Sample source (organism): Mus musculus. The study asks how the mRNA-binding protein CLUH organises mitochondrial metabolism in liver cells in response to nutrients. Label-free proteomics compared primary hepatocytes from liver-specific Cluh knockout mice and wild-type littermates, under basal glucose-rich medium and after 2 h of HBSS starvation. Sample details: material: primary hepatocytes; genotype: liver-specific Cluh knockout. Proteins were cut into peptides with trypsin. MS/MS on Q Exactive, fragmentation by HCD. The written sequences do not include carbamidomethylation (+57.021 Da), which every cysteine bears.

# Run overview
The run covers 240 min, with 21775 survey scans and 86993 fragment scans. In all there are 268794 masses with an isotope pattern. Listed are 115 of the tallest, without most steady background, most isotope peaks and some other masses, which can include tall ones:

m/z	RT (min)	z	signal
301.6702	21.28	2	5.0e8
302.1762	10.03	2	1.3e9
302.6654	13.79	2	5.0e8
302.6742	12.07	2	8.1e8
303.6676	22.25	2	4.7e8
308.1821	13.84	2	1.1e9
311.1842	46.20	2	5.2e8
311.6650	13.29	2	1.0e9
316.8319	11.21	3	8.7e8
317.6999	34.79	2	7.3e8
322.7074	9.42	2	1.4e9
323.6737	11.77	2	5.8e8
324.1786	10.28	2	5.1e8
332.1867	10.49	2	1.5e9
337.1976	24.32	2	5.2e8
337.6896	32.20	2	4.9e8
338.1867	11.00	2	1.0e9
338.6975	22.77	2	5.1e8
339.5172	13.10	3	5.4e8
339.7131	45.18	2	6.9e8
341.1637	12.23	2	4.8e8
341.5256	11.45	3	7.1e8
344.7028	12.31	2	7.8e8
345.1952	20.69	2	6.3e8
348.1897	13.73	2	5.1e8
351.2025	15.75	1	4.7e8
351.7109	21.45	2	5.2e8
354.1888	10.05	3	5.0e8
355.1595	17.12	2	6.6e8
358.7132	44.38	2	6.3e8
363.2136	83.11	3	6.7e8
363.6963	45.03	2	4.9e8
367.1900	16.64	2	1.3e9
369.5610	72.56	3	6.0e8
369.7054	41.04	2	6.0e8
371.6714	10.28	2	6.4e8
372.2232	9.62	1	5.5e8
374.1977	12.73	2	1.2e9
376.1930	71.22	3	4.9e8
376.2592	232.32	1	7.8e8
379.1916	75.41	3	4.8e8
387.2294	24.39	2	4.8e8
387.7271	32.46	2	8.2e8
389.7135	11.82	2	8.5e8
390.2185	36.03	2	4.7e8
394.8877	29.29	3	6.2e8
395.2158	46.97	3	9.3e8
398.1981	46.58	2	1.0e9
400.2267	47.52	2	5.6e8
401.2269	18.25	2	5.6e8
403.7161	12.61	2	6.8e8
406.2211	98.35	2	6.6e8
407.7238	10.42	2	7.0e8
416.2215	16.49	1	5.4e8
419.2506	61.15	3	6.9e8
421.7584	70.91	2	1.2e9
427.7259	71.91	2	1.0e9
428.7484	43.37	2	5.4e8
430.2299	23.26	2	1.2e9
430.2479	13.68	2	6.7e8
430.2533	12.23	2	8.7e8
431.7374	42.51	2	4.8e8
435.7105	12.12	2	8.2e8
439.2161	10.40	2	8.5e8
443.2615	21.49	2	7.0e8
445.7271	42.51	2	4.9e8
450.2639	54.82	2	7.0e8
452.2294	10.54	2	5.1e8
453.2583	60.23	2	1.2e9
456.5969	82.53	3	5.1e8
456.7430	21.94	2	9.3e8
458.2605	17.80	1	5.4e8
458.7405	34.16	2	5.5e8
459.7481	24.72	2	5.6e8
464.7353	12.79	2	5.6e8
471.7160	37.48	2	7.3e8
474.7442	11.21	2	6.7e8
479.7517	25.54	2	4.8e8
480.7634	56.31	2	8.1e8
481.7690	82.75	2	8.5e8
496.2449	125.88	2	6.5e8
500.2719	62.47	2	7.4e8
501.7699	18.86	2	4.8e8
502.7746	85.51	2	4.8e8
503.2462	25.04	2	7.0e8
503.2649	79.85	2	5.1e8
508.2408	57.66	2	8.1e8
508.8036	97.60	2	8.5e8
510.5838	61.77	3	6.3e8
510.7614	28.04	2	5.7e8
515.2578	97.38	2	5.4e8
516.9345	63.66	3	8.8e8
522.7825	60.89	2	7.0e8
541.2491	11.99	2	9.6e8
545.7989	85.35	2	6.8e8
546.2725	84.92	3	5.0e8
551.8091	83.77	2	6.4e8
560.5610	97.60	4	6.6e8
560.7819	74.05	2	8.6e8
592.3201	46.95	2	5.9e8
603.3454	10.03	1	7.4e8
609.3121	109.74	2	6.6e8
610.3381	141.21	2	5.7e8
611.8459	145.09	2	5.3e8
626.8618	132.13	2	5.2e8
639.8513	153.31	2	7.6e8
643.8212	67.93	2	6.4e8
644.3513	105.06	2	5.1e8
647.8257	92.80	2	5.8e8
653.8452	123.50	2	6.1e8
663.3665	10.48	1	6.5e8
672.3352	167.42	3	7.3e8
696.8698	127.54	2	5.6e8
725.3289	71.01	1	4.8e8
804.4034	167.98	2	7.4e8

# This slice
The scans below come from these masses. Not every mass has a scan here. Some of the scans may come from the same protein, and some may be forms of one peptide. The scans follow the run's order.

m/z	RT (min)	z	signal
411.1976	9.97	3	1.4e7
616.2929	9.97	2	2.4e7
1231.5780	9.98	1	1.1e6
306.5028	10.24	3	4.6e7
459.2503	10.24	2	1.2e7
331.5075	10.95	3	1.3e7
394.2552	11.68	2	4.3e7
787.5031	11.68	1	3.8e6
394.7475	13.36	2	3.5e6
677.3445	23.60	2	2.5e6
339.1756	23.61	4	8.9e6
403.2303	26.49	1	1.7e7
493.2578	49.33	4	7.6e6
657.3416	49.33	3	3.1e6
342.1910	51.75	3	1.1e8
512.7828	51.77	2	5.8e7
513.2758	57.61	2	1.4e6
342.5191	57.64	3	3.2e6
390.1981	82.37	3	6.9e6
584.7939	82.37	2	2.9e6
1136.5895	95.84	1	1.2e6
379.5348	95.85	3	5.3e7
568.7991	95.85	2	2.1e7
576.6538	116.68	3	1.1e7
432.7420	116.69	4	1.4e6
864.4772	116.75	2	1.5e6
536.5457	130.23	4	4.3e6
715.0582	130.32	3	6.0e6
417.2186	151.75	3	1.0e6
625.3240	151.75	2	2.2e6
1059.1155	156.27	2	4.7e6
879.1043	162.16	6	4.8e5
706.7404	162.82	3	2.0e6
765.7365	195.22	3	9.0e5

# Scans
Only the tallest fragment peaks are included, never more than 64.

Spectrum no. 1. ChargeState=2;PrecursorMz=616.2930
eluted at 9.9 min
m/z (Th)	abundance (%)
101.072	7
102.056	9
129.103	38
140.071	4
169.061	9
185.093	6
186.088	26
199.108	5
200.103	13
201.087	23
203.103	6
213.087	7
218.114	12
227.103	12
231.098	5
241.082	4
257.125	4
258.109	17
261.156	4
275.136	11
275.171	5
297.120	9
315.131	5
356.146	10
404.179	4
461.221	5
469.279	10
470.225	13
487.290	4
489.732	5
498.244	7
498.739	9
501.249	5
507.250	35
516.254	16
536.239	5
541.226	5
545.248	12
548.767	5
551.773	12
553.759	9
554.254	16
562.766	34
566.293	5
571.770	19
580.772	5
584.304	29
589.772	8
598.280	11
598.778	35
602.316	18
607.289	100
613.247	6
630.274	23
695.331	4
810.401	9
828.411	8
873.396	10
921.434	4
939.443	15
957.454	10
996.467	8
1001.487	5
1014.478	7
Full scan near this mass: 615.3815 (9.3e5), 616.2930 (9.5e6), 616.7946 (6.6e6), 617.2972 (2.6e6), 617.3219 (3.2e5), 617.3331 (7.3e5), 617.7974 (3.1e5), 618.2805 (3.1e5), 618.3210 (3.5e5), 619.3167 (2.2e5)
Best match: ETKKDPEEGQA [firm]
Annotation: imm Q (101.072); a1 (102.056); int. GQ (186.088); int. PE-28 (199.108); y2-18 (200.103); y2-17 (201.087); a2 (203.103); b2-18 (213.087); y2 (218.114); int. PE (227.103); b2 (231.098); y3-18 (257.125); y3-17 (258.109); y3 (275.136); int. EGQ-18 (297.120); int. EGQ (315.131); int. PEE (356.146); y4 (404.179); b4-18 (469.279); b8-18(2+) (470.225); b4 (487.290); b9-18(2+) (498.739); y9(2+) (501.249); int. PEEGQ (541.226); y10(2+) (551.773); b10-18(2+) (562.766); b10(2+) (571.770); b5-18 (584.304); b5 (602.316); precursor-18(2+) (607.289); y6-17 (613.247); y6 (630.274); b7-18 (810.401); b7 (828.411); y8 (873.396); b8-18 (939.443); b8 (957.454); b9-18 (996.467); y9 (1001.487); b9 (1014.478)

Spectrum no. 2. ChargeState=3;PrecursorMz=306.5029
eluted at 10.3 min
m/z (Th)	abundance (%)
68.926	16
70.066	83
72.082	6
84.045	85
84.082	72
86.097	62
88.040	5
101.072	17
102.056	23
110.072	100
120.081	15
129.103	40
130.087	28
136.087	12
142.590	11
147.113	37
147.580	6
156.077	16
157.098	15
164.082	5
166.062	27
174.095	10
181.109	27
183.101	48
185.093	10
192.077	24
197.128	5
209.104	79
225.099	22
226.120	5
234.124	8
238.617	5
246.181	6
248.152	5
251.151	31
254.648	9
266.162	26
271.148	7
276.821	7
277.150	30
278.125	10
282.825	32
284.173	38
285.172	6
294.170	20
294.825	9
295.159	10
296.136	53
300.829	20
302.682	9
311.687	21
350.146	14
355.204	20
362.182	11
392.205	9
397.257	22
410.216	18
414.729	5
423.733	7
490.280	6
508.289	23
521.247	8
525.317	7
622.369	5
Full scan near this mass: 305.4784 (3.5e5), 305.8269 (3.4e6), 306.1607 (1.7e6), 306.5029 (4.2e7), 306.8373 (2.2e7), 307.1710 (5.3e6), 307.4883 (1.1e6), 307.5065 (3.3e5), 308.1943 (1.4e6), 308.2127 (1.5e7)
Best match: AHSPQIHK [firm]
Annotation: imm P (70.066); imm Q-17 (84.045); imm K-17 (84.082); imm L/I (86.097); imm Q (101.072); imm H (110.072); y1-18 (129.103); y1-17 (130.087); y2(2+) (142.590); y1 (147.113); int. SP-28 (157.098); a2 (181.109); int. SP (185.093); b2 (209.104); int. HS (225.099); int. PQ (226.120); int. IH (251.151); y4-17(2+) (254.648); y2-18 (266.162); b3-18 (278.125); y7(3+) (282.825); y2 (284.173); b3 (296.136); precursor-17(3+) (300.829); y5(2+) (311.687); y6(2+) (355.204); y3 (397.257); y7-18(2+) (414.729); y7(2+) (423.733); y4-17 (508.289); b5 (521.247); y4 (525.317); y5 (622.369)

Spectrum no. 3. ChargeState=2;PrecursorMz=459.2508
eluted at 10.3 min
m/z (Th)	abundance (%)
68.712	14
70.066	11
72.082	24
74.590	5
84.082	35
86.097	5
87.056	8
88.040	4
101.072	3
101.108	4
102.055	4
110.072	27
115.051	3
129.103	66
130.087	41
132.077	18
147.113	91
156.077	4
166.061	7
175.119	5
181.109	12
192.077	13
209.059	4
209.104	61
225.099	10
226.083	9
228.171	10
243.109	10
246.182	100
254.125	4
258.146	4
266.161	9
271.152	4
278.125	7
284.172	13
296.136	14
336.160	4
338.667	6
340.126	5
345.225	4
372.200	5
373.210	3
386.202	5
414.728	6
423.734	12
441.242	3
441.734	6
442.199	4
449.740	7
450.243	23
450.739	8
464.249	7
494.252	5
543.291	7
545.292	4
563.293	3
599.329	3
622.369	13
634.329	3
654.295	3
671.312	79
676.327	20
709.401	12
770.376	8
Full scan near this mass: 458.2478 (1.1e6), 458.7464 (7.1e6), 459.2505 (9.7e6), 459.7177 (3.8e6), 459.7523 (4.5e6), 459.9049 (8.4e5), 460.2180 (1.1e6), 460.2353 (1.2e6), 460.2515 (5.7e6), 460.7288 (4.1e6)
Same neutral mass as scan 2, at another charge and at about the same time. Recurring here: that scan's b2, b3, y1, y2, y5 and y7(2+).
Best match: AHSPQIHK [firm]
Annotation: imm P (70.066); imm K-17 (84.082); imm L/I (86.097); imm Q (101.072); imm K (101.108); imm H (110.072); y1-18 (129.103); y1-17 (130.087); y1 (147.113); a2 (181.109); b2 (209.104); y2-18 (266.161); b3-18 (278.125); y2 (284.172); b3 (296.136); b7(2+) (386.202); y7-18(2+) (414.728); y7(2+) (423.734); precursor-18(2+) (450.243); precursor-17(2+) (450.739); y5 (622.369); b6 (634.329); y6 (709.401)

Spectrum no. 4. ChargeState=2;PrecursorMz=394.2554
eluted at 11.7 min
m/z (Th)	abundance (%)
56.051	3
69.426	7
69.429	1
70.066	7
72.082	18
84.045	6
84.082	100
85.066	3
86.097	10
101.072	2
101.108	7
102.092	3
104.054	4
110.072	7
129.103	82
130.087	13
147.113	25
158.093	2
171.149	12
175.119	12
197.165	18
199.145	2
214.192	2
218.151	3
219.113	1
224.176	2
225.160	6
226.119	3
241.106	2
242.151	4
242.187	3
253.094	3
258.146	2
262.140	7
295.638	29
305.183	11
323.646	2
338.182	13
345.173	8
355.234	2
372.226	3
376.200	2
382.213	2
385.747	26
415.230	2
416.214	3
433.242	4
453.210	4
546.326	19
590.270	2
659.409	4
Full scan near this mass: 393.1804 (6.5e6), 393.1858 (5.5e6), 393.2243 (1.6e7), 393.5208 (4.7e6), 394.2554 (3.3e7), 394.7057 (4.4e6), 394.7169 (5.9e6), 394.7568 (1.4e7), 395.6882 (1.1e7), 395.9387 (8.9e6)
Best match: KIIQSAK [firm]
Annotation: imm Q-17 (84.045); imm K-17 (84.082); imm L/I (86.097); imm Q (101.072); a1 (101.108); y1-18 (129.103); y1-17 (130.087); y1 (147.113); a2 (214.192); y2 (218.151); b2-18 (224.176); b2-17 (225.160); b2 (242.187); y3 (305.183); int. IIQ (355.234); precursor-17(2+) (385.747); y4-18 (415.230); y4-17 (416.214); y4 (433.242); y5 (546.326); y6 (659.409)

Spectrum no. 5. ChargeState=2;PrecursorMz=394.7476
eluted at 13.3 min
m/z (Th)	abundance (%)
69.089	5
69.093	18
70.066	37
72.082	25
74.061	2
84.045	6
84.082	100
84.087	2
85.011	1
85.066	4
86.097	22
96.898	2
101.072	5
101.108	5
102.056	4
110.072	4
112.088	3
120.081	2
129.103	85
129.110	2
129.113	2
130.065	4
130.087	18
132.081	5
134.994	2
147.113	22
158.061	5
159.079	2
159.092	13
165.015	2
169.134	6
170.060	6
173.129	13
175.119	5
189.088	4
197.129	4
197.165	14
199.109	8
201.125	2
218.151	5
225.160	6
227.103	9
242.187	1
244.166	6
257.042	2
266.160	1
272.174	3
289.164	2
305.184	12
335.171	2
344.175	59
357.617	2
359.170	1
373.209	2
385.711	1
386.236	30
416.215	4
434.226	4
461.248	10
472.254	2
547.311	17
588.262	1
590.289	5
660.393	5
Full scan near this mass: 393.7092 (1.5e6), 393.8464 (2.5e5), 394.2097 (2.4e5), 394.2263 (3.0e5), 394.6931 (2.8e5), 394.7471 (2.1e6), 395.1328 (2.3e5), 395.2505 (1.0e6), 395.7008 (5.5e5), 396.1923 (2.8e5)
Relative to scan 4, the neutral mass is about 0.98 Da heavier. The peaks in common include that scan's b2, y1, y2 and y3. Shifted by that mass: scan 4's y4 to 434.226, y5 to 547.311, y6 to 660.393.
Best match: KIIQ[Deamidated]SAK [firm]
Annotation: imm K-17 (84.082); imm L/I (86.097); a1 (101.108); y1-18 (129.103); y1-17 (130.087); y1 (147.113); y2-17 (201.125); y2 (218.151); b2-17 (225.160); b2 (242.187); y3 (305.184); precursor-17(2+) (386.236); y4-18 (416.215); y4 (434.226); y5 (547.311); y6 (660.393)

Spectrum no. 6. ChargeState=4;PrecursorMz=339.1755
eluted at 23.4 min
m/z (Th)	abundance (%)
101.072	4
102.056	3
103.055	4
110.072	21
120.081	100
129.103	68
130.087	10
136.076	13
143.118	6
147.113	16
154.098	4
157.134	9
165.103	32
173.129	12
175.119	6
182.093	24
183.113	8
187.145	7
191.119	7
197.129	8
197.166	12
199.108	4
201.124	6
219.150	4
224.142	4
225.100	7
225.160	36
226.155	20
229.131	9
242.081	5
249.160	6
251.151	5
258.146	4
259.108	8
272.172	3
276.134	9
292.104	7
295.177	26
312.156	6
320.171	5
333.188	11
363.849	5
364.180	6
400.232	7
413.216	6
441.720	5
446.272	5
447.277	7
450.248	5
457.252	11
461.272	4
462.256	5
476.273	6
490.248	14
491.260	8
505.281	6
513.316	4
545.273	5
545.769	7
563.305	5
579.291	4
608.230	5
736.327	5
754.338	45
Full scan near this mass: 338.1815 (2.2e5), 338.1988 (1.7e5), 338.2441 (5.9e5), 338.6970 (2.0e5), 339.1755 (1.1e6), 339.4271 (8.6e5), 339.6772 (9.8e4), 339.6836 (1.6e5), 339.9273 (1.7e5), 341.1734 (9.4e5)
Best match: VFQPKPEDHEK [firm]
Annotation: imm Q (101.072); imm E (102.056); imm H (110.072); imm F (120.081); y1-18 (129.103); y1-17 (130.087); y1 (147.113); a2 (219.150); b2-18 (229.131); y2-18 (258.146); y3 (413.216); y7(2+) (441.720); y8(2+) (490.248); y9-18(2+) (545.273); y9-17(2+) (545.769); int. PEDHE (608.230); y6-18 (736.327); y6 (754.338)

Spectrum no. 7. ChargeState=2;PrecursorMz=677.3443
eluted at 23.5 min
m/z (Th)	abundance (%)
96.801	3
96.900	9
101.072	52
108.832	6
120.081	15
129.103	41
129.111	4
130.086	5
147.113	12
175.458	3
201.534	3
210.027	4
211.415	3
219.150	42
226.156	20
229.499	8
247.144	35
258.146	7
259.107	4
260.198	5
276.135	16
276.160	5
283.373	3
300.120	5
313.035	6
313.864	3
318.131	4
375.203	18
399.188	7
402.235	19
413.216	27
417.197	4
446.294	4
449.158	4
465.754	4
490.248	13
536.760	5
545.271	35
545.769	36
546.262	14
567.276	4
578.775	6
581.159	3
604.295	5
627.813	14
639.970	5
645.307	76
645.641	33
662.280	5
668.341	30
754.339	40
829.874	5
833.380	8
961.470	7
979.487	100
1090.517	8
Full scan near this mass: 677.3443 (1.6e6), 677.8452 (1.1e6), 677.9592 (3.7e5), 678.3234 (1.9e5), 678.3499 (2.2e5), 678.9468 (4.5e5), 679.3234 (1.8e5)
The same neutral mass as scan 6, at another charge and at about the same time. Recurring here: scan 6's y1, y3, y6 and y8(2+).
Best match: VFQPKPEDHEK [firm]
Annotation: imm Q (101.072); imm F (120.081); y1-18 (129.103); y1-17 (130.086); y1 (147.113); a2 (219.150); int. PK (226.156); b2 (247.144); y2-18 (258.146); int. FQ (276.135); y2 (276.160); b3 (375.203); y3 (413.216); y8(2+) (490.248); y9-18(2+) (545.271); y9-17(2+) (545.769); int. PKPED (567.276); b10(2+) (604.295); y10(2+) (627.813); precursor-18(2+) (668.341); y6 (754.339); y8-18 (961.470); y8 (979.487); y9-17 (1090.517)

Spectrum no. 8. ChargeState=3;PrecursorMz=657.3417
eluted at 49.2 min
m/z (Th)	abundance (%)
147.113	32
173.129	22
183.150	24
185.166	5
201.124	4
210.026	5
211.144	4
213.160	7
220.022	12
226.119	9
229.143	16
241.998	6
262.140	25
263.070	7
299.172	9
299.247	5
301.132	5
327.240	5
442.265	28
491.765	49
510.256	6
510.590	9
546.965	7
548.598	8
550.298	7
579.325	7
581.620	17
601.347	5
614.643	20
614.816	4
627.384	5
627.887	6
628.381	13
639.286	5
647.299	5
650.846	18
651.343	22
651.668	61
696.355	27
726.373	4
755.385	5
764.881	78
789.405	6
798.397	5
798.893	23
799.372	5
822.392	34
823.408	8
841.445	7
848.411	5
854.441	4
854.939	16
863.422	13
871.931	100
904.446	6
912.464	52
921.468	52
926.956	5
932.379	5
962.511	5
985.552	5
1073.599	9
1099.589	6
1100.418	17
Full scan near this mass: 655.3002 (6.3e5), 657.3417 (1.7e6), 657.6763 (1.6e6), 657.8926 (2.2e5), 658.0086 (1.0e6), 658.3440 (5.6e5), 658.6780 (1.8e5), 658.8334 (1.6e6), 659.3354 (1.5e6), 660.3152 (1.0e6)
Best match: KVVDHYENPRNVGSLDK [firm]
Annotation: y1 (147.113); int. SL-28 (173.129); int. SL (201.124); b2-17 (211.144); y2 (262.140); a3 (299.247); int. HY (301.132); b3 (327.240); b4 (442.265); y14(3+) (548.598); y10(2+) (550.298); b5 (579.325); y15(3+) (581.620); y16(3+) (614.643); y11(2+) (614.816); precursor-18(3+) (651.343); precursor-17(3+) (651.668); y12(2+) (696.355); b12(2+) (726.373); y13(2+) (764.881); b14-18(2+) (789.405); b14(2+) (798.397); y14(2+) (822.392); b15(2+) (854.939); y15-17(2+) (863.422); y15(2+) (871.931); b16(2+) (912.464); y16(2+) (921.468); y9 (985.552); y10 (1099.589)

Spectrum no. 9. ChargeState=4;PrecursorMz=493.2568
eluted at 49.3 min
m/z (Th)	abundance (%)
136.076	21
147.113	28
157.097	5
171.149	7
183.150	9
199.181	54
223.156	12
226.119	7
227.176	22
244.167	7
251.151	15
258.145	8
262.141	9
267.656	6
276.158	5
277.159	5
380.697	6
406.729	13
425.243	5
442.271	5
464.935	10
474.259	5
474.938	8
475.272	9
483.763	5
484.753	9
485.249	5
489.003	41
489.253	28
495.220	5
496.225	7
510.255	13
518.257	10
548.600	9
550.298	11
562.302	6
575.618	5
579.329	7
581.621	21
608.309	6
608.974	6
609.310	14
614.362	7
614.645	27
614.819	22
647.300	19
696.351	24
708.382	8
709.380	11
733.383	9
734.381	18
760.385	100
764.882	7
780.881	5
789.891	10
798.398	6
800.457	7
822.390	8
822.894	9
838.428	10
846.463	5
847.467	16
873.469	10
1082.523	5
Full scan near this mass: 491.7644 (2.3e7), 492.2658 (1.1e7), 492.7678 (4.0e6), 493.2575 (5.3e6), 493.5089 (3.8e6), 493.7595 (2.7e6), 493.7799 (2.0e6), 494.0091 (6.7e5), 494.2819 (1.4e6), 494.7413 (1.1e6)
Same neutral mass as scan 8, in a different charge state and at about the same time. Recurring here: scan 8's y10(2+), y11(2+), y12(2+), y13(2+), y14(2+), y14(3+), y15(3+) and y16(3+).
Best match: KVVDHYENPRNVGSLDK [firm]
Annotation: imm Y (136.076); y1 (147.113); int. GSL (258.145); y2 (262.141); b4-17 (425.243); b4 (442.271); precursor-17(4+) (489.003); precursor-17(4+)+i (489.253); y13(3+) (510.255); y14(3+) (548.600); y10(2+) (550.298); b5-17 (562.302); b5 (579.329); y15(3+) (581.621); y16(3+) (614.645); y11(2+) (614.819); y12(2+) (696.351); y13(2+) (764.882); b14-17(2+) (789.891); b14(2+) (798.398); y14(2+) (822.390); y14(2+)+i (822.894); b9 (1082.523)

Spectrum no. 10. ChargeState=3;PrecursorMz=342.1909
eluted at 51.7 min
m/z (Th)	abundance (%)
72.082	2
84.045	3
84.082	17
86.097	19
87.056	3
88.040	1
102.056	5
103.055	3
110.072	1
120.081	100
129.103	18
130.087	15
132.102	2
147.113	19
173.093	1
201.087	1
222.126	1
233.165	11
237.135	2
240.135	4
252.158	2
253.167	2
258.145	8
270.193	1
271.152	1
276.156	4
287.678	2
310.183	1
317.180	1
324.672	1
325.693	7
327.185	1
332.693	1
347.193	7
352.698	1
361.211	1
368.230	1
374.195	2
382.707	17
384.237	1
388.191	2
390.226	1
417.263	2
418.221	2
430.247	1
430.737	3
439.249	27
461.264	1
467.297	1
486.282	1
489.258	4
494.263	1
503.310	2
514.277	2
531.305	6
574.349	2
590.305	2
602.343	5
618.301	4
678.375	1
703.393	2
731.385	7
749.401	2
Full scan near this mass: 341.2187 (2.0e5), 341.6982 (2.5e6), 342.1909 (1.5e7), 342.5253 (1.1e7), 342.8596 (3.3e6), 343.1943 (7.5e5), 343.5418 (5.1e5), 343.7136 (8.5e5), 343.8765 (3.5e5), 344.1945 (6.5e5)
Best match: FIRNFAEK [firm]
Annotation: imm E-18 (84.045); imm K-17 (84.082); imm L/I (86.097); imm N (87.056); imm E (102.056); imm F (120.081); y1-18 (129.103); y1-17 (130.087); y1 (147.113); int. AE-28 (173.093); int. AE (201.087); a2 (233.165); y2-18 (258.145); int. IR (270.193); int. RN (271.152); y2 (276.156); y3 (347.193); y6-17(2+) (374.195); y6(2+) (382.707); int. IRN (384.237); b3 (417.263); int. RNF (418.221); y7-18(2+) (430.247); y7-17(2+) (430.737); y7(2+) (439.249); int. RNFA (489.258); y4 (494.263); a4 (503.310); b4-17 (514.277); b4 (531.305); b5 (678.375)

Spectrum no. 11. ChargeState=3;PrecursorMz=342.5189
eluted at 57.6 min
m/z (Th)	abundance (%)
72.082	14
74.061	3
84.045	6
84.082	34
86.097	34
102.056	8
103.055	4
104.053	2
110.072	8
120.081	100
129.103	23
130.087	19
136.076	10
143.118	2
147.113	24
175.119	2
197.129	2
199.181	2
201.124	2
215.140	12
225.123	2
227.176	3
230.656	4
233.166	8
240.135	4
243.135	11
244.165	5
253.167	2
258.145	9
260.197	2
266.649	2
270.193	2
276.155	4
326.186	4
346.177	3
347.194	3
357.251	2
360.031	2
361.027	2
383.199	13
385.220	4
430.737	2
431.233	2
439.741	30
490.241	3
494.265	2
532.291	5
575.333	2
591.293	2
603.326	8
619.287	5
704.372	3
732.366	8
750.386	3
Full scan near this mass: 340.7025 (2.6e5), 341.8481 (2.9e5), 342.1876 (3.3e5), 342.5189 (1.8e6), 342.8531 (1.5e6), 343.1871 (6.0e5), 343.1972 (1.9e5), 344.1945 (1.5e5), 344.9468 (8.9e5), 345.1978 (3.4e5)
Relative to scan 10, the neutral mass is about 0.98 Da heavier. Recurring here: scan 10's y1, y2, y3 and y4. Shifted by that mass, divided by the ion's charge: that scan's b4 to 532.291, y6(2+) to 383.199, y7(2+) to 439.741.
Best match: FIRN[Deamidated]FAEK [firm]
Annotation: y1(2+) (74.061); imm E-18 (84.045); imm K-17 (84.082); imm L/I (86.097); imm E (102.056); imm F (120.081); y1-18 (129.103); y1-17 (130.087); y1 (147.113); a2 (233.166); y2-18 (258.145); b4(2+) (266.649); int. IR (270.193); y2 (276.155); y3 (347.194); y6(2+) (383.199); int. IRN[Deamidated] (385.220); y7-18(2+) (430.737); y7-17(2+) (431.233); y7(2+) (439.741); int. RN[Deamidated]FA (490.241); y4 (494.265); b4 (532.291)

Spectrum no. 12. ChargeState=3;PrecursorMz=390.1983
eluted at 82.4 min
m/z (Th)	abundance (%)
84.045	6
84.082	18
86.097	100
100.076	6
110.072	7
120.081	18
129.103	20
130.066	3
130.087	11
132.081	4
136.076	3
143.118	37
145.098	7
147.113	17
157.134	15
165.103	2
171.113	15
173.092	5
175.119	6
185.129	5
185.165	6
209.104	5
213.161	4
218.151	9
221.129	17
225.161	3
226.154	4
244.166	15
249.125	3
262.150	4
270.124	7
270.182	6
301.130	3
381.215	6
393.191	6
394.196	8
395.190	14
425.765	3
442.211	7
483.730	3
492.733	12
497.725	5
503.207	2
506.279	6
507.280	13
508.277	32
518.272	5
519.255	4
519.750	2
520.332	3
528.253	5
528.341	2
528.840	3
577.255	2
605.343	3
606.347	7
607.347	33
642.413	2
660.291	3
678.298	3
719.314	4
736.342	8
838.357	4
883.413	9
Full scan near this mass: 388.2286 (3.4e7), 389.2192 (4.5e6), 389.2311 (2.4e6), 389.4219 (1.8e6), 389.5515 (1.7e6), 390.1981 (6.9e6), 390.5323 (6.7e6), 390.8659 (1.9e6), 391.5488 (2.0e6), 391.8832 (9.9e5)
Best match: LATFW[Dioxidation]HYAK [good]
Annotation: imm K-17 (84.082); imm L/I (86.097); imm H (110.072); imm F (120.081); y1-18 (129.103); y1-17 (130.087); imm Y (136.076); int. AT-28 (145.098); y1 (147.113); a2 (157.134); int. AT (173.092); b2 (185.129); y2 (218.151); int. TF-28 (221.129); int. TF (249.125); int. HY (301.130); y3 (381.215); y6(2+) (442.211); y7-18(2+) (483.730); y7(2+) (492.733); int. FW[Dioxidation]H (503.207); y4 (518.272); y8(2+) (528.253); y5-17 (719.314); y5 (736.342); y6 (883.413)

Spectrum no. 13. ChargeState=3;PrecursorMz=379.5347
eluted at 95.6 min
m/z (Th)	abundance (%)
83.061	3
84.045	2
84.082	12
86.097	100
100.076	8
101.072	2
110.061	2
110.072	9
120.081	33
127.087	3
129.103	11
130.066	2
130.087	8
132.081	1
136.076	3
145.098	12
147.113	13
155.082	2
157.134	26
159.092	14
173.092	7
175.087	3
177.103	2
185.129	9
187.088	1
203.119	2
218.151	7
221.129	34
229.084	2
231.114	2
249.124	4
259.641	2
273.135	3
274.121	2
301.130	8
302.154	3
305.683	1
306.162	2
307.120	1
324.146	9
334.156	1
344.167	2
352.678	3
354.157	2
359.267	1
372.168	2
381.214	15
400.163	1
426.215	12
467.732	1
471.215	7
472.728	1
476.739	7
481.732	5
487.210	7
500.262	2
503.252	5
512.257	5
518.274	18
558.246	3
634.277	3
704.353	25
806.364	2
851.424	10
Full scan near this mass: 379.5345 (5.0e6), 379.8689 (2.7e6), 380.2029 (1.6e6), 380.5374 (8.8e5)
Against scan 12, this peptide measures about 31.99 Da lighter. Shared peaks include scan 12's b2, y1, y2, y3 and y4. Moved by the same mass, divided by the ion's charge: scan 12's y5 to 704.353, y6 to 851.424, y6(2+) to 426.215, y7(2+) to 476.739, y8(2+) to 512.257.
Best match: LATFWHYAK [firm]
Annotation: imm K-17 (84.082); imm L/I (86.097); imm H (110.072); imm F (120.081); y1-18 (129.103); y1-17 (130.087); imm Y (136.076); int. AT-28 (145.098); y1 (147.113); int. AT-18 (155.082); a2 (157.134); imm W (159.092); int. AT (173.092); b2 (185.129); y2 (218.151); int. TF-28 (221.129); int. TF-18 (231.114); int. TF (249.124); y4(2+) (259.641); int. HY-28 (273.135); int. HY (301.130); int. FW-28 (306.162); int. WH (324.146); int. FW (334.156); y5-17(2+) (344.167); y5(2+) (352.678); int. HYA (372.168); y3 (381.214); y6(2+) (426.215); y7-18(2+) (467.732); int. FWH (471.215); y7(2+) (476.739); int. WHY (487.210); y4-18 (500.262); y8-18(2+) (503.252); y8(2+) (512.257); y4 (518.274); int. WHYA (558.246); int. FWHY (634.277); y5 (704.353); y6 (851.424)

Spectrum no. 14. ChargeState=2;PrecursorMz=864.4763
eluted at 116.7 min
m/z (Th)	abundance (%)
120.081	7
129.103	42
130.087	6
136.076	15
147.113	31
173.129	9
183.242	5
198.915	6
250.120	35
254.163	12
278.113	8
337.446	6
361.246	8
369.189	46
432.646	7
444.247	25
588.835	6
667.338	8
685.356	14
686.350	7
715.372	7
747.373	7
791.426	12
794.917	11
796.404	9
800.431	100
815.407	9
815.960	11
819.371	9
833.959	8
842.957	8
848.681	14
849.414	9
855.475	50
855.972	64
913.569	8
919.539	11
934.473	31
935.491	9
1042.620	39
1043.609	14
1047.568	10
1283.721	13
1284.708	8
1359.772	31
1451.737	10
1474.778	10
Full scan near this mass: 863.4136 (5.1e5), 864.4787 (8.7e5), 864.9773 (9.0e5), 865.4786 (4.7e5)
Best match: RPDITPELREVFQK [good]
Annotation: imm F (120.081); y1-18 (129.103); y1-17 (130.087); y1 (147.113); b2 (254.163); b3 (369.189); b13(2+) (791.426); precursor-18(2+) (855.475); precursor-17(2+) (855.972); y7 (919.539); y11 (1359.772)

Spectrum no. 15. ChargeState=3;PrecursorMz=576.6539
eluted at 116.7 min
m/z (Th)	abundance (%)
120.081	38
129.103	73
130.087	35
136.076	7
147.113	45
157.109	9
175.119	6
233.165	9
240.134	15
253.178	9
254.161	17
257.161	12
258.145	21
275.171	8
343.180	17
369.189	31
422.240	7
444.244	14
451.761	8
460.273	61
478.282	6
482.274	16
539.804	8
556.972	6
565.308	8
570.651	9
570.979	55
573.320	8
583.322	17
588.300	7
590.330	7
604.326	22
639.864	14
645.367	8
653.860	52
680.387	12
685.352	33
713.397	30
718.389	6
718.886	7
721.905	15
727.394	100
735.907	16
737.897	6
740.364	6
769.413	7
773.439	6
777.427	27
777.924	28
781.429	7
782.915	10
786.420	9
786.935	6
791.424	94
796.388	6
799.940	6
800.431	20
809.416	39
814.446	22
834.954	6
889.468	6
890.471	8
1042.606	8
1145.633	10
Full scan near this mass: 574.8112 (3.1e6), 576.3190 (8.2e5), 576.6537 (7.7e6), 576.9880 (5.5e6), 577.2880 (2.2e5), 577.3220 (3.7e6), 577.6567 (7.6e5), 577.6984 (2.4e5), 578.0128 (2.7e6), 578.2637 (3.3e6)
The same neutral mass as scan 14, at another charge and at about the same time. The peaks in common include scan 14's b2, b3, b13(2+) and y1.
Best match: RPDITPELREVFQK [firm]
Annotation: imm F (120.081); y1-18 (129.103); y1-17 (130.087); y1 (147.113); b2 (254.161); y2-18 (257.161); y2-17 (258.145); y2 (275.171); b3 (369.189); y3 (422.240); y7-17(2+) (451.761); y7(2+) (460.273); b4 (482.274); b9(2+) (539.804); b5-18 (565.308); precursor-18(3+) (570.651); precursor-17(3+) (570.979); y9(2+) (573.320); b5 (583.322); b10(2+) (604.326); b11(2+) (653.860); y11(2+) (680.387); b12-18(2+) (718.389); b12-17(2+) (718.886); b12(2+) (727.394); y12(2+) (737.897); y13-18(2+) (777.427); y13-18(2+)+i (777.924); b13-17(2+) (782.915); y13(2+) (786.420); b13(2+) (791.424); b7 (809.416); y9 (1145.633)

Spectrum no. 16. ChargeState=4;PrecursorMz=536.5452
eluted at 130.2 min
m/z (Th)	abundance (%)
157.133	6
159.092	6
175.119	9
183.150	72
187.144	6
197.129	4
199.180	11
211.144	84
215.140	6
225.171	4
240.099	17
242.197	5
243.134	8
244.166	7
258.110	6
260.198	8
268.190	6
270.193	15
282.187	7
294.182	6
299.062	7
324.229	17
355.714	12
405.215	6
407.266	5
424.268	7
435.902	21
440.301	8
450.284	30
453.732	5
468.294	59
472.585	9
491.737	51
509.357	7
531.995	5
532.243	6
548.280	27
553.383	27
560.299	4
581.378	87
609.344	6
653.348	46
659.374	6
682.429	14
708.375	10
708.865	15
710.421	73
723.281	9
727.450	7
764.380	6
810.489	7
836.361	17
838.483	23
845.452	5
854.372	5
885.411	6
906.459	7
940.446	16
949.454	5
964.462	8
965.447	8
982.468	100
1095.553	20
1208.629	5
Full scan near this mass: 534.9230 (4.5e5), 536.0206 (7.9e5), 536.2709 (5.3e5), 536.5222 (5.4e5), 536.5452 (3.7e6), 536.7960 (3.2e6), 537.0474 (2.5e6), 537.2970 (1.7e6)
Best match: LTHAGGEQTSIIPVHQVIDK [fair]
Annotation: a2 (187.144); b2-18 (197.129); b2 (215.140); int. IIP (324.229); b10(2+) (491.737); b11(2+) (548.280); b13(2+) (653.348); y7 (838.483); b10-18 (964.462); b10-17 (965.447); b10 (982.468); b11 (1095.553); b12 (1208.629)

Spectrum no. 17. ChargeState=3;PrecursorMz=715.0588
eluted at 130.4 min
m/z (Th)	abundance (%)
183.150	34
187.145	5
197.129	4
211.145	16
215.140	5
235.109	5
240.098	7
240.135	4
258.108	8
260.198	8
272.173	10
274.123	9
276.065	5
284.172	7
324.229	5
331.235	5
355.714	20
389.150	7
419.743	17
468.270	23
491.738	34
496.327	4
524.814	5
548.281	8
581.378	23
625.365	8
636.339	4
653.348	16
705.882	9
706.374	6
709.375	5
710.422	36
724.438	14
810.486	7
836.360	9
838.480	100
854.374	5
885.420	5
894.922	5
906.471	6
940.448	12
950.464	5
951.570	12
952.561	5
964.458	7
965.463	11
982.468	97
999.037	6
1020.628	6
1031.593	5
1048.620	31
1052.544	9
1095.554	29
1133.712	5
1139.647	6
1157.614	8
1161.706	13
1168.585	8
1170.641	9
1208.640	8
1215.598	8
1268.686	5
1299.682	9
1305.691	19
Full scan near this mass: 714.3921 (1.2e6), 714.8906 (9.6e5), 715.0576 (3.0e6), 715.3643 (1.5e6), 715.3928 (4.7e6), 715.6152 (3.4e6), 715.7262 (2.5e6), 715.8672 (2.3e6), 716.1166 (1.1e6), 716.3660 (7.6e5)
Best match: LTHAGGEQTSIIPVHQVIDK [good]
Annotation: int. IP-28 (183.150); a2 (187.145); b2-18 (197.129); int. IP (211.145); b2 (215.140); int. EQ-18 (240.098); int. EQ (258.108); int. IIP (324.229); y7(2+) (419.743); y8(2+) (468.270); b10(2+) (491.738); y9(2+) (524.814); b11(2+) (548.281); b13(2+) (653.348); precursor-17(3+) (709.375); y7 (838.480); b10-18 (964.458); b10 (982.468); b19(2+) (999.037); y9-17 (1031.593); y9 (1048.620); b11 (1095.554); y10 (1161.706); b12 (1208.640); b13 (1305.691)
Apparently also in the isolation window: ICDFSNASKPQTIQESTGGIVEVLHK [z=4] - b2 (274.123); y2 (284.172); b3 (389.150); y4 (496.327); y6 (724.438); y9 (951.570); y11 (1139.647); y12 (1268.686)

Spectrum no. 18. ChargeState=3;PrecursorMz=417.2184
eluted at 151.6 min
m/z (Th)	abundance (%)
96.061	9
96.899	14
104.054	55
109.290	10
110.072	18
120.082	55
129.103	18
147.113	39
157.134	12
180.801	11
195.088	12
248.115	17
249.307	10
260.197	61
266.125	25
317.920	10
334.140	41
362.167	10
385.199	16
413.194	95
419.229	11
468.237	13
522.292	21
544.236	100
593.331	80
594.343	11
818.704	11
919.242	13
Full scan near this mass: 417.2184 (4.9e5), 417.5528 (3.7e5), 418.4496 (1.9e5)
Best match: HGAFMLAFDLK [firm]
Annotation: imm M (104.054); imm H (110.072); imm F (120.082); y1-18 (129.103); y1 (147.113); b2 (195.088); b3-18 (248.115); y2 (260.197); b3 (266.125); int. AFD (334.140); a4 (385.199); b4 (413.194); y7(2+) (419.229); y4 (522.292); b5 (544.236); y5 (593.331)

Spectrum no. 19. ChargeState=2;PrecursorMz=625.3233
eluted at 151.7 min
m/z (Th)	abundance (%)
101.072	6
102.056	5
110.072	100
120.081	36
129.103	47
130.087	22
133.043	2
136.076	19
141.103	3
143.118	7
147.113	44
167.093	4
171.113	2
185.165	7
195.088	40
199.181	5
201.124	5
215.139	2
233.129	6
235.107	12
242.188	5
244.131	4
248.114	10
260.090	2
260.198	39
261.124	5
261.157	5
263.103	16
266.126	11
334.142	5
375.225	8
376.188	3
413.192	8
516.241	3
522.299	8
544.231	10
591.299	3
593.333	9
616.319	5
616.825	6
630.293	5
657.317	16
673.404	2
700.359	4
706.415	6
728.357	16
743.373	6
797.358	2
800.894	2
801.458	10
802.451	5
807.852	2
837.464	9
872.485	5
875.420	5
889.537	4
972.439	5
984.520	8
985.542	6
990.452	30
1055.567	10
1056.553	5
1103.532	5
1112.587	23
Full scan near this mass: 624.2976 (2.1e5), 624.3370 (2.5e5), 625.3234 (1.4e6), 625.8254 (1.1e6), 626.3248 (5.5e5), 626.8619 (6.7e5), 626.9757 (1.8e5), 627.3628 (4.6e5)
Same neutral mass as scan 18, at another charge and at about the same time. The peaks in common include scan 18's b2, b3, b4, b5, y1, y2, y4 and y5.
Best match: HGAFMLAFDLK [firm]
Annotation: imm H (110.072); imm F (120.081); y1-18 (129.103); y1-17 (130.087); y1 (147.113); a2 (167.093); b2 (195.088); int. FD-28 (235.107); y2-18 (242.188); b3-18 (248.114); y2 (260.198); int. FD (263.103); b3 (266.126); int. AFD (334.142); y3 (375.225); int. FDL (376.188); b4 (413.192); a5 (516.241); y4 (522.299); b5 (544.231); y5 (593.333); precursor-18(2+) (616.319); precursor-18(2+)+i (616.825); b6 (657.317); a7 (700.359); y6 (706.415); b7 (728.357); y7 (837.464); b8 (875.420); b9-18 (972.439); y8 (984.520); b9 (990.452); y9 (1055.567); b10 (1103.532); y10 (1112.587)

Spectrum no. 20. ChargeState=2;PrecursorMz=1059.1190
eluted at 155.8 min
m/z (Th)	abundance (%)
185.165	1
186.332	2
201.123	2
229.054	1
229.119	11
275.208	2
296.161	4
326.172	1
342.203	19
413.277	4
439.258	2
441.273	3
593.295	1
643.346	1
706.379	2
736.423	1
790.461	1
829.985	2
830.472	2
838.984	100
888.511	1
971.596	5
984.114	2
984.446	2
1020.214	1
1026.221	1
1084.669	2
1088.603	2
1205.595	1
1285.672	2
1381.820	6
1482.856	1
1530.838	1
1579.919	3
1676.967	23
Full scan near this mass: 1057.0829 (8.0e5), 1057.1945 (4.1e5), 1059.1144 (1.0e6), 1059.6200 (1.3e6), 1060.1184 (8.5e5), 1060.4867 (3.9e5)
Best match: VELVPPTPAEIPTAIQSVKK [good]
Annotation: a2 (201.123); b2 (229.119); y2 (275.208); int. PPT (296.161); b3 (342.203); a4 (413.277); int. ELVP (439.258); b4 (441.273); int. PPTPAE (593.295); b7 (736.423); y15(2+) (790.461); y16-18(2+) (829.985); y16-17(2+) (830.472); y16(2+) (838.984); y17(2+) (888.511); y9 (971.596); y10 (1084.669); y13 (1381.820); y14 (1482.856); y15 (1579.919); y16 (1676.967)

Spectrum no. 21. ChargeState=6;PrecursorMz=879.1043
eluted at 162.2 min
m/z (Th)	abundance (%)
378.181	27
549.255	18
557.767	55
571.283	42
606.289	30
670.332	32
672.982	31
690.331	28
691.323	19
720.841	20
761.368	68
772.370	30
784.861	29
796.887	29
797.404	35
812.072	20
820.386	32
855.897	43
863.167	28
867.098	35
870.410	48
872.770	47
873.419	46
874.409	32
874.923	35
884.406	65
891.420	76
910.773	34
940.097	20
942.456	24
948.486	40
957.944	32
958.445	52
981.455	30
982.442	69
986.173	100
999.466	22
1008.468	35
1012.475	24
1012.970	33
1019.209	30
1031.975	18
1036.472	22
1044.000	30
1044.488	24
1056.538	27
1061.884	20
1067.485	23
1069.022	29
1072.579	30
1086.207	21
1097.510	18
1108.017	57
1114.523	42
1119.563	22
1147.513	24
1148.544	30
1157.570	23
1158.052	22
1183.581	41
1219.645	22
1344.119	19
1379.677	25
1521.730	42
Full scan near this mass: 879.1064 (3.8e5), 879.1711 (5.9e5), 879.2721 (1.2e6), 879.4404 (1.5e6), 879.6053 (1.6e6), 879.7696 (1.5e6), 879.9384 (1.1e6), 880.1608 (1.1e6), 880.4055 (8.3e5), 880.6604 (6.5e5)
Best match: no confident match

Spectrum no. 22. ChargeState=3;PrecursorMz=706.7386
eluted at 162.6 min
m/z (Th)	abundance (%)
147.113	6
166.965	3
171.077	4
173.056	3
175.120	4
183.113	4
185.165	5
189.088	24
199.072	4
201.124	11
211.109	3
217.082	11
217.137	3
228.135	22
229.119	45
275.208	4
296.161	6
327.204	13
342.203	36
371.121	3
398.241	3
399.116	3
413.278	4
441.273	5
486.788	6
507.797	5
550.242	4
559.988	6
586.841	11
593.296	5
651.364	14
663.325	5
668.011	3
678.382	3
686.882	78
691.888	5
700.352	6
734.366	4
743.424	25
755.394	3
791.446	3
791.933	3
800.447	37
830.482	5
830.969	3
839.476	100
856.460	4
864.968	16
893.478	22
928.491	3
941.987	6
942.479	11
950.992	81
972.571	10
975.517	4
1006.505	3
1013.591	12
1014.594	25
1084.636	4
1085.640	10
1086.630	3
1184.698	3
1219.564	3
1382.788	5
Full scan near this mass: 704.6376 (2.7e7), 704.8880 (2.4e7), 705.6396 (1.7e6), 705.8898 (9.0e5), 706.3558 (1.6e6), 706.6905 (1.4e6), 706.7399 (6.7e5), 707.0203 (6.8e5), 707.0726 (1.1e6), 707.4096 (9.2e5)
Against scan 20, this peptide measures about 0.97 Da heavier. Recurring here: that scan's b2, b3, b4 and y2. Shifted by that mass, divided by the ion's charge: that scan's y9 to 972.571, y10 to 1085.640, y13 to 1382.788, y16(2+) to 839.476.
Best match: VELVPPTPAEIPTAIQ[Deamidated]SVKK [fair]
Annotation: y1 (147.113); a2 (201.124); b2-18 (211.109); b2 (229.119); y2 (275.208); int. PPT (296.161); b3 (342.203); a4 (413.278); b4 (441.273); y9(2+) (486.788); int. PPTPAE (593.296); y13(2+) (691.888); y16-18(2+) (830.482); y16-17(2+) (830.969); y16(2+) (839.476); y9 (972.571); y10 (1085.640); y13 (1382.788)

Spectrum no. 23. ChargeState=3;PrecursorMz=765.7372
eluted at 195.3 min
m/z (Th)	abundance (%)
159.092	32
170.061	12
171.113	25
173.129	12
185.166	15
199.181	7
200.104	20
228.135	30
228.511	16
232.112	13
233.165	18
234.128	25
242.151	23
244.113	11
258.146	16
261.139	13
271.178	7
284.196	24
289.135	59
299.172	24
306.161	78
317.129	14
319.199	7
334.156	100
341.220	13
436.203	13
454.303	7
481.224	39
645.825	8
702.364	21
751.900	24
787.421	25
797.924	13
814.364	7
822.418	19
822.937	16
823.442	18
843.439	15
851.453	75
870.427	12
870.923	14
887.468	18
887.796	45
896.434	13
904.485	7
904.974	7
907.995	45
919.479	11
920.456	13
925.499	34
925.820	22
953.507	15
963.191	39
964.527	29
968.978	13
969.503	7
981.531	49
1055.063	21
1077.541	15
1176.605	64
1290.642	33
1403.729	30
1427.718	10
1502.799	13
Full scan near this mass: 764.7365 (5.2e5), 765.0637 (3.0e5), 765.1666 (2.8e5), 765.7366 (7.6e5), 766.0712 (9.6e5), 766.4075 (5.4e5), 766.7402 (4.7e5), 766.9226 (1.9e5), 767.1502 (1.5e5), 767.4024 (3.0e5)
Best match: WFFIGAAVLNPDYRQEIQK [firm]
Annotation: imm W (159.092); int. IG (171.113); int. GAA (200.104); int. LN (228.135); int. IQ (242.151); y2-17 (258.146); int. AVL (284.196); int. GAAV (299.172); a2 (306.161); b2 (334.156); b3 (481.224); y10(2+) (645.825); y11(2+) (702.364); y12(2+) (751.900); y13(2+) (787.421); y14(2+) (822.937); y14(2+)+i (823.442); y15(2+) (851.453); y16(2+) (907.995); y7 (964.527); y17(2+) (981.531); y18(2+) (1055.063); y9 (1176.605); y10 (1290.642); y11 (1403.729); y12 (1502.799)

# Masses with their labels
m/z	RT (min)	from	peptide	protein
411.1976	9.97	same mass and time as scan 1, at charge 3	ETKKDPEEGQA	Orm2 (or a close relative)
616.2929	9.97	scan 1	ETKKDPEEGQA	Orm2 (or a close relative)
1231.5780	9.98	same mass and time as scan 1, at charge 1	ETKKDPEEGQA	Orm2 (or a close relative)
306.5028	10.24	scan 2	AHSPQIHK	Mrpl30
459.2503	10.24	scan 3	AHSPQIHK	Mrpl30
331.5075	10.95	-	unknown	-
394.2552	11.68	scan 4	KIIQSAK	Atp5mg
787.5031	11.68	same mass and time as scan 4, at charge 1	KIIQSAK	Atp5mg
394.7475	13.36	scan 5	KIIQ[Deamidated]SAK	Atp5mg
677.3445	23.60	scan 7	VFQPKPEDHEK	Mrpl30
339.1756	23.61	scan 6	VFQPKPEDHEK	Mrpl30
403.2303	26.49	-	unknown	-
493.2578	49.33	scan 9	KVVDHYENPRNVGSLDK	Iscu
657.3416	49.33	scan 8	KVVDHYENPRNVGSLDK	Iscu
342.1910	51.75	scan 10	FIRNFAEK	Atp5mg
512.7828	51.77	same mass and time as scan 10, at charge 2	FIRNFAEK	Atp5mg
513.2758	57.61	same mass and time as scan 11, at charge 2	FIRN[Deamidated]FAEK	Atp5mg
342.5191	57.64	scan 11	FIRN[Deamidated]FAEK	Atp5mg
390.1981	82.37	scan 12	LATFW[Dioxidation]HYAK	Atp5mg
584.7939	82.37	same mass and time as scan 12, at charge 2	LATFW[Dioxidation]HYAK	Atp5mg
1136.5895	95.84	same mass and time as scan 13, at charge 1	LATFWHYAK	Atp5mg
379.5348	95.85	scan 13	LATFWHYAK	Atp5mg
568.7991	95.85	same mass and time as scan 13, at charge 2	LATFWHYAK	Atp5mg
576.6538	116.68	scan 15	RPDITPELREVFQK	Orm2 (or a close relative)
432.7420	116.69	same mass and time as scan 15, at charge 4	RPDITPELREVFQK	Orm2 (or a close relative)
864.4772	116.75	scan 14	RPDITPELREVFQK	Orm2 (or a close relative)
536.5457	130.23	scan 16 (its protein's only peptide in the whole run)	LTHAGGEQTSIIPVHQVIDK (uncertain)	Adgrg6, if the peptide is right (rests on one peptide)
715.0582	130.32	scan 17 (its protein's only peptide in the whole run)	LTHAGGEQTSIIPVHQVIDK	Adgrg6 (rests on one peptide)
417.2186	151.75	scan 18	HGAFMLAFDLK	Orm2 (or a close relative)
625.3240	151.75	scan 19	HGAFMLAFDLK	Orm2 (or a close relative)
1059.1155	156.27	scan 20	VELVPPTPAEIPTAIQSVKK	Atp5mg
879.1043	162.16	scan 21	unknown	-
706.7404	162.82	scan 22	VELVPPTPAEIPTAIQ[Deamidated]SVKK (uncertain)	Atp5mg, if the peptide is right
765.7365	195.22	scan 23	WFFIGAAVLNPDYRQEIQK	Orm2

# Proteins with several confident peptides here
- Scans 1, 14, 15, 18, 19 and 23: 4 peptides of Alpha-1-acid glycoprotein 2 (Orm2, P07361). These scans cover residues 44-62, 126-136, 149-162 and 197-207 of its 207 residues. 3 of the peptides could also come from a close relative.
- Scans 2, 3, 6 and 7: 2 peptides of Large ribosomal subunit protein uL30m (Mrpl30, Q9D7N6). These scans cover residues 45-55 and 94-101 of its 160 residues.
- Scans 4, 5, 10, 11, 12, 13 and 20: 4 peptides of ATP synthase F(0) complex subunit g, mitochondrial (Atp5mg, Q9CPQ8). These scans cover residues 4-11 and 27-61 of its 103 residues. Scan 22 may belong here too.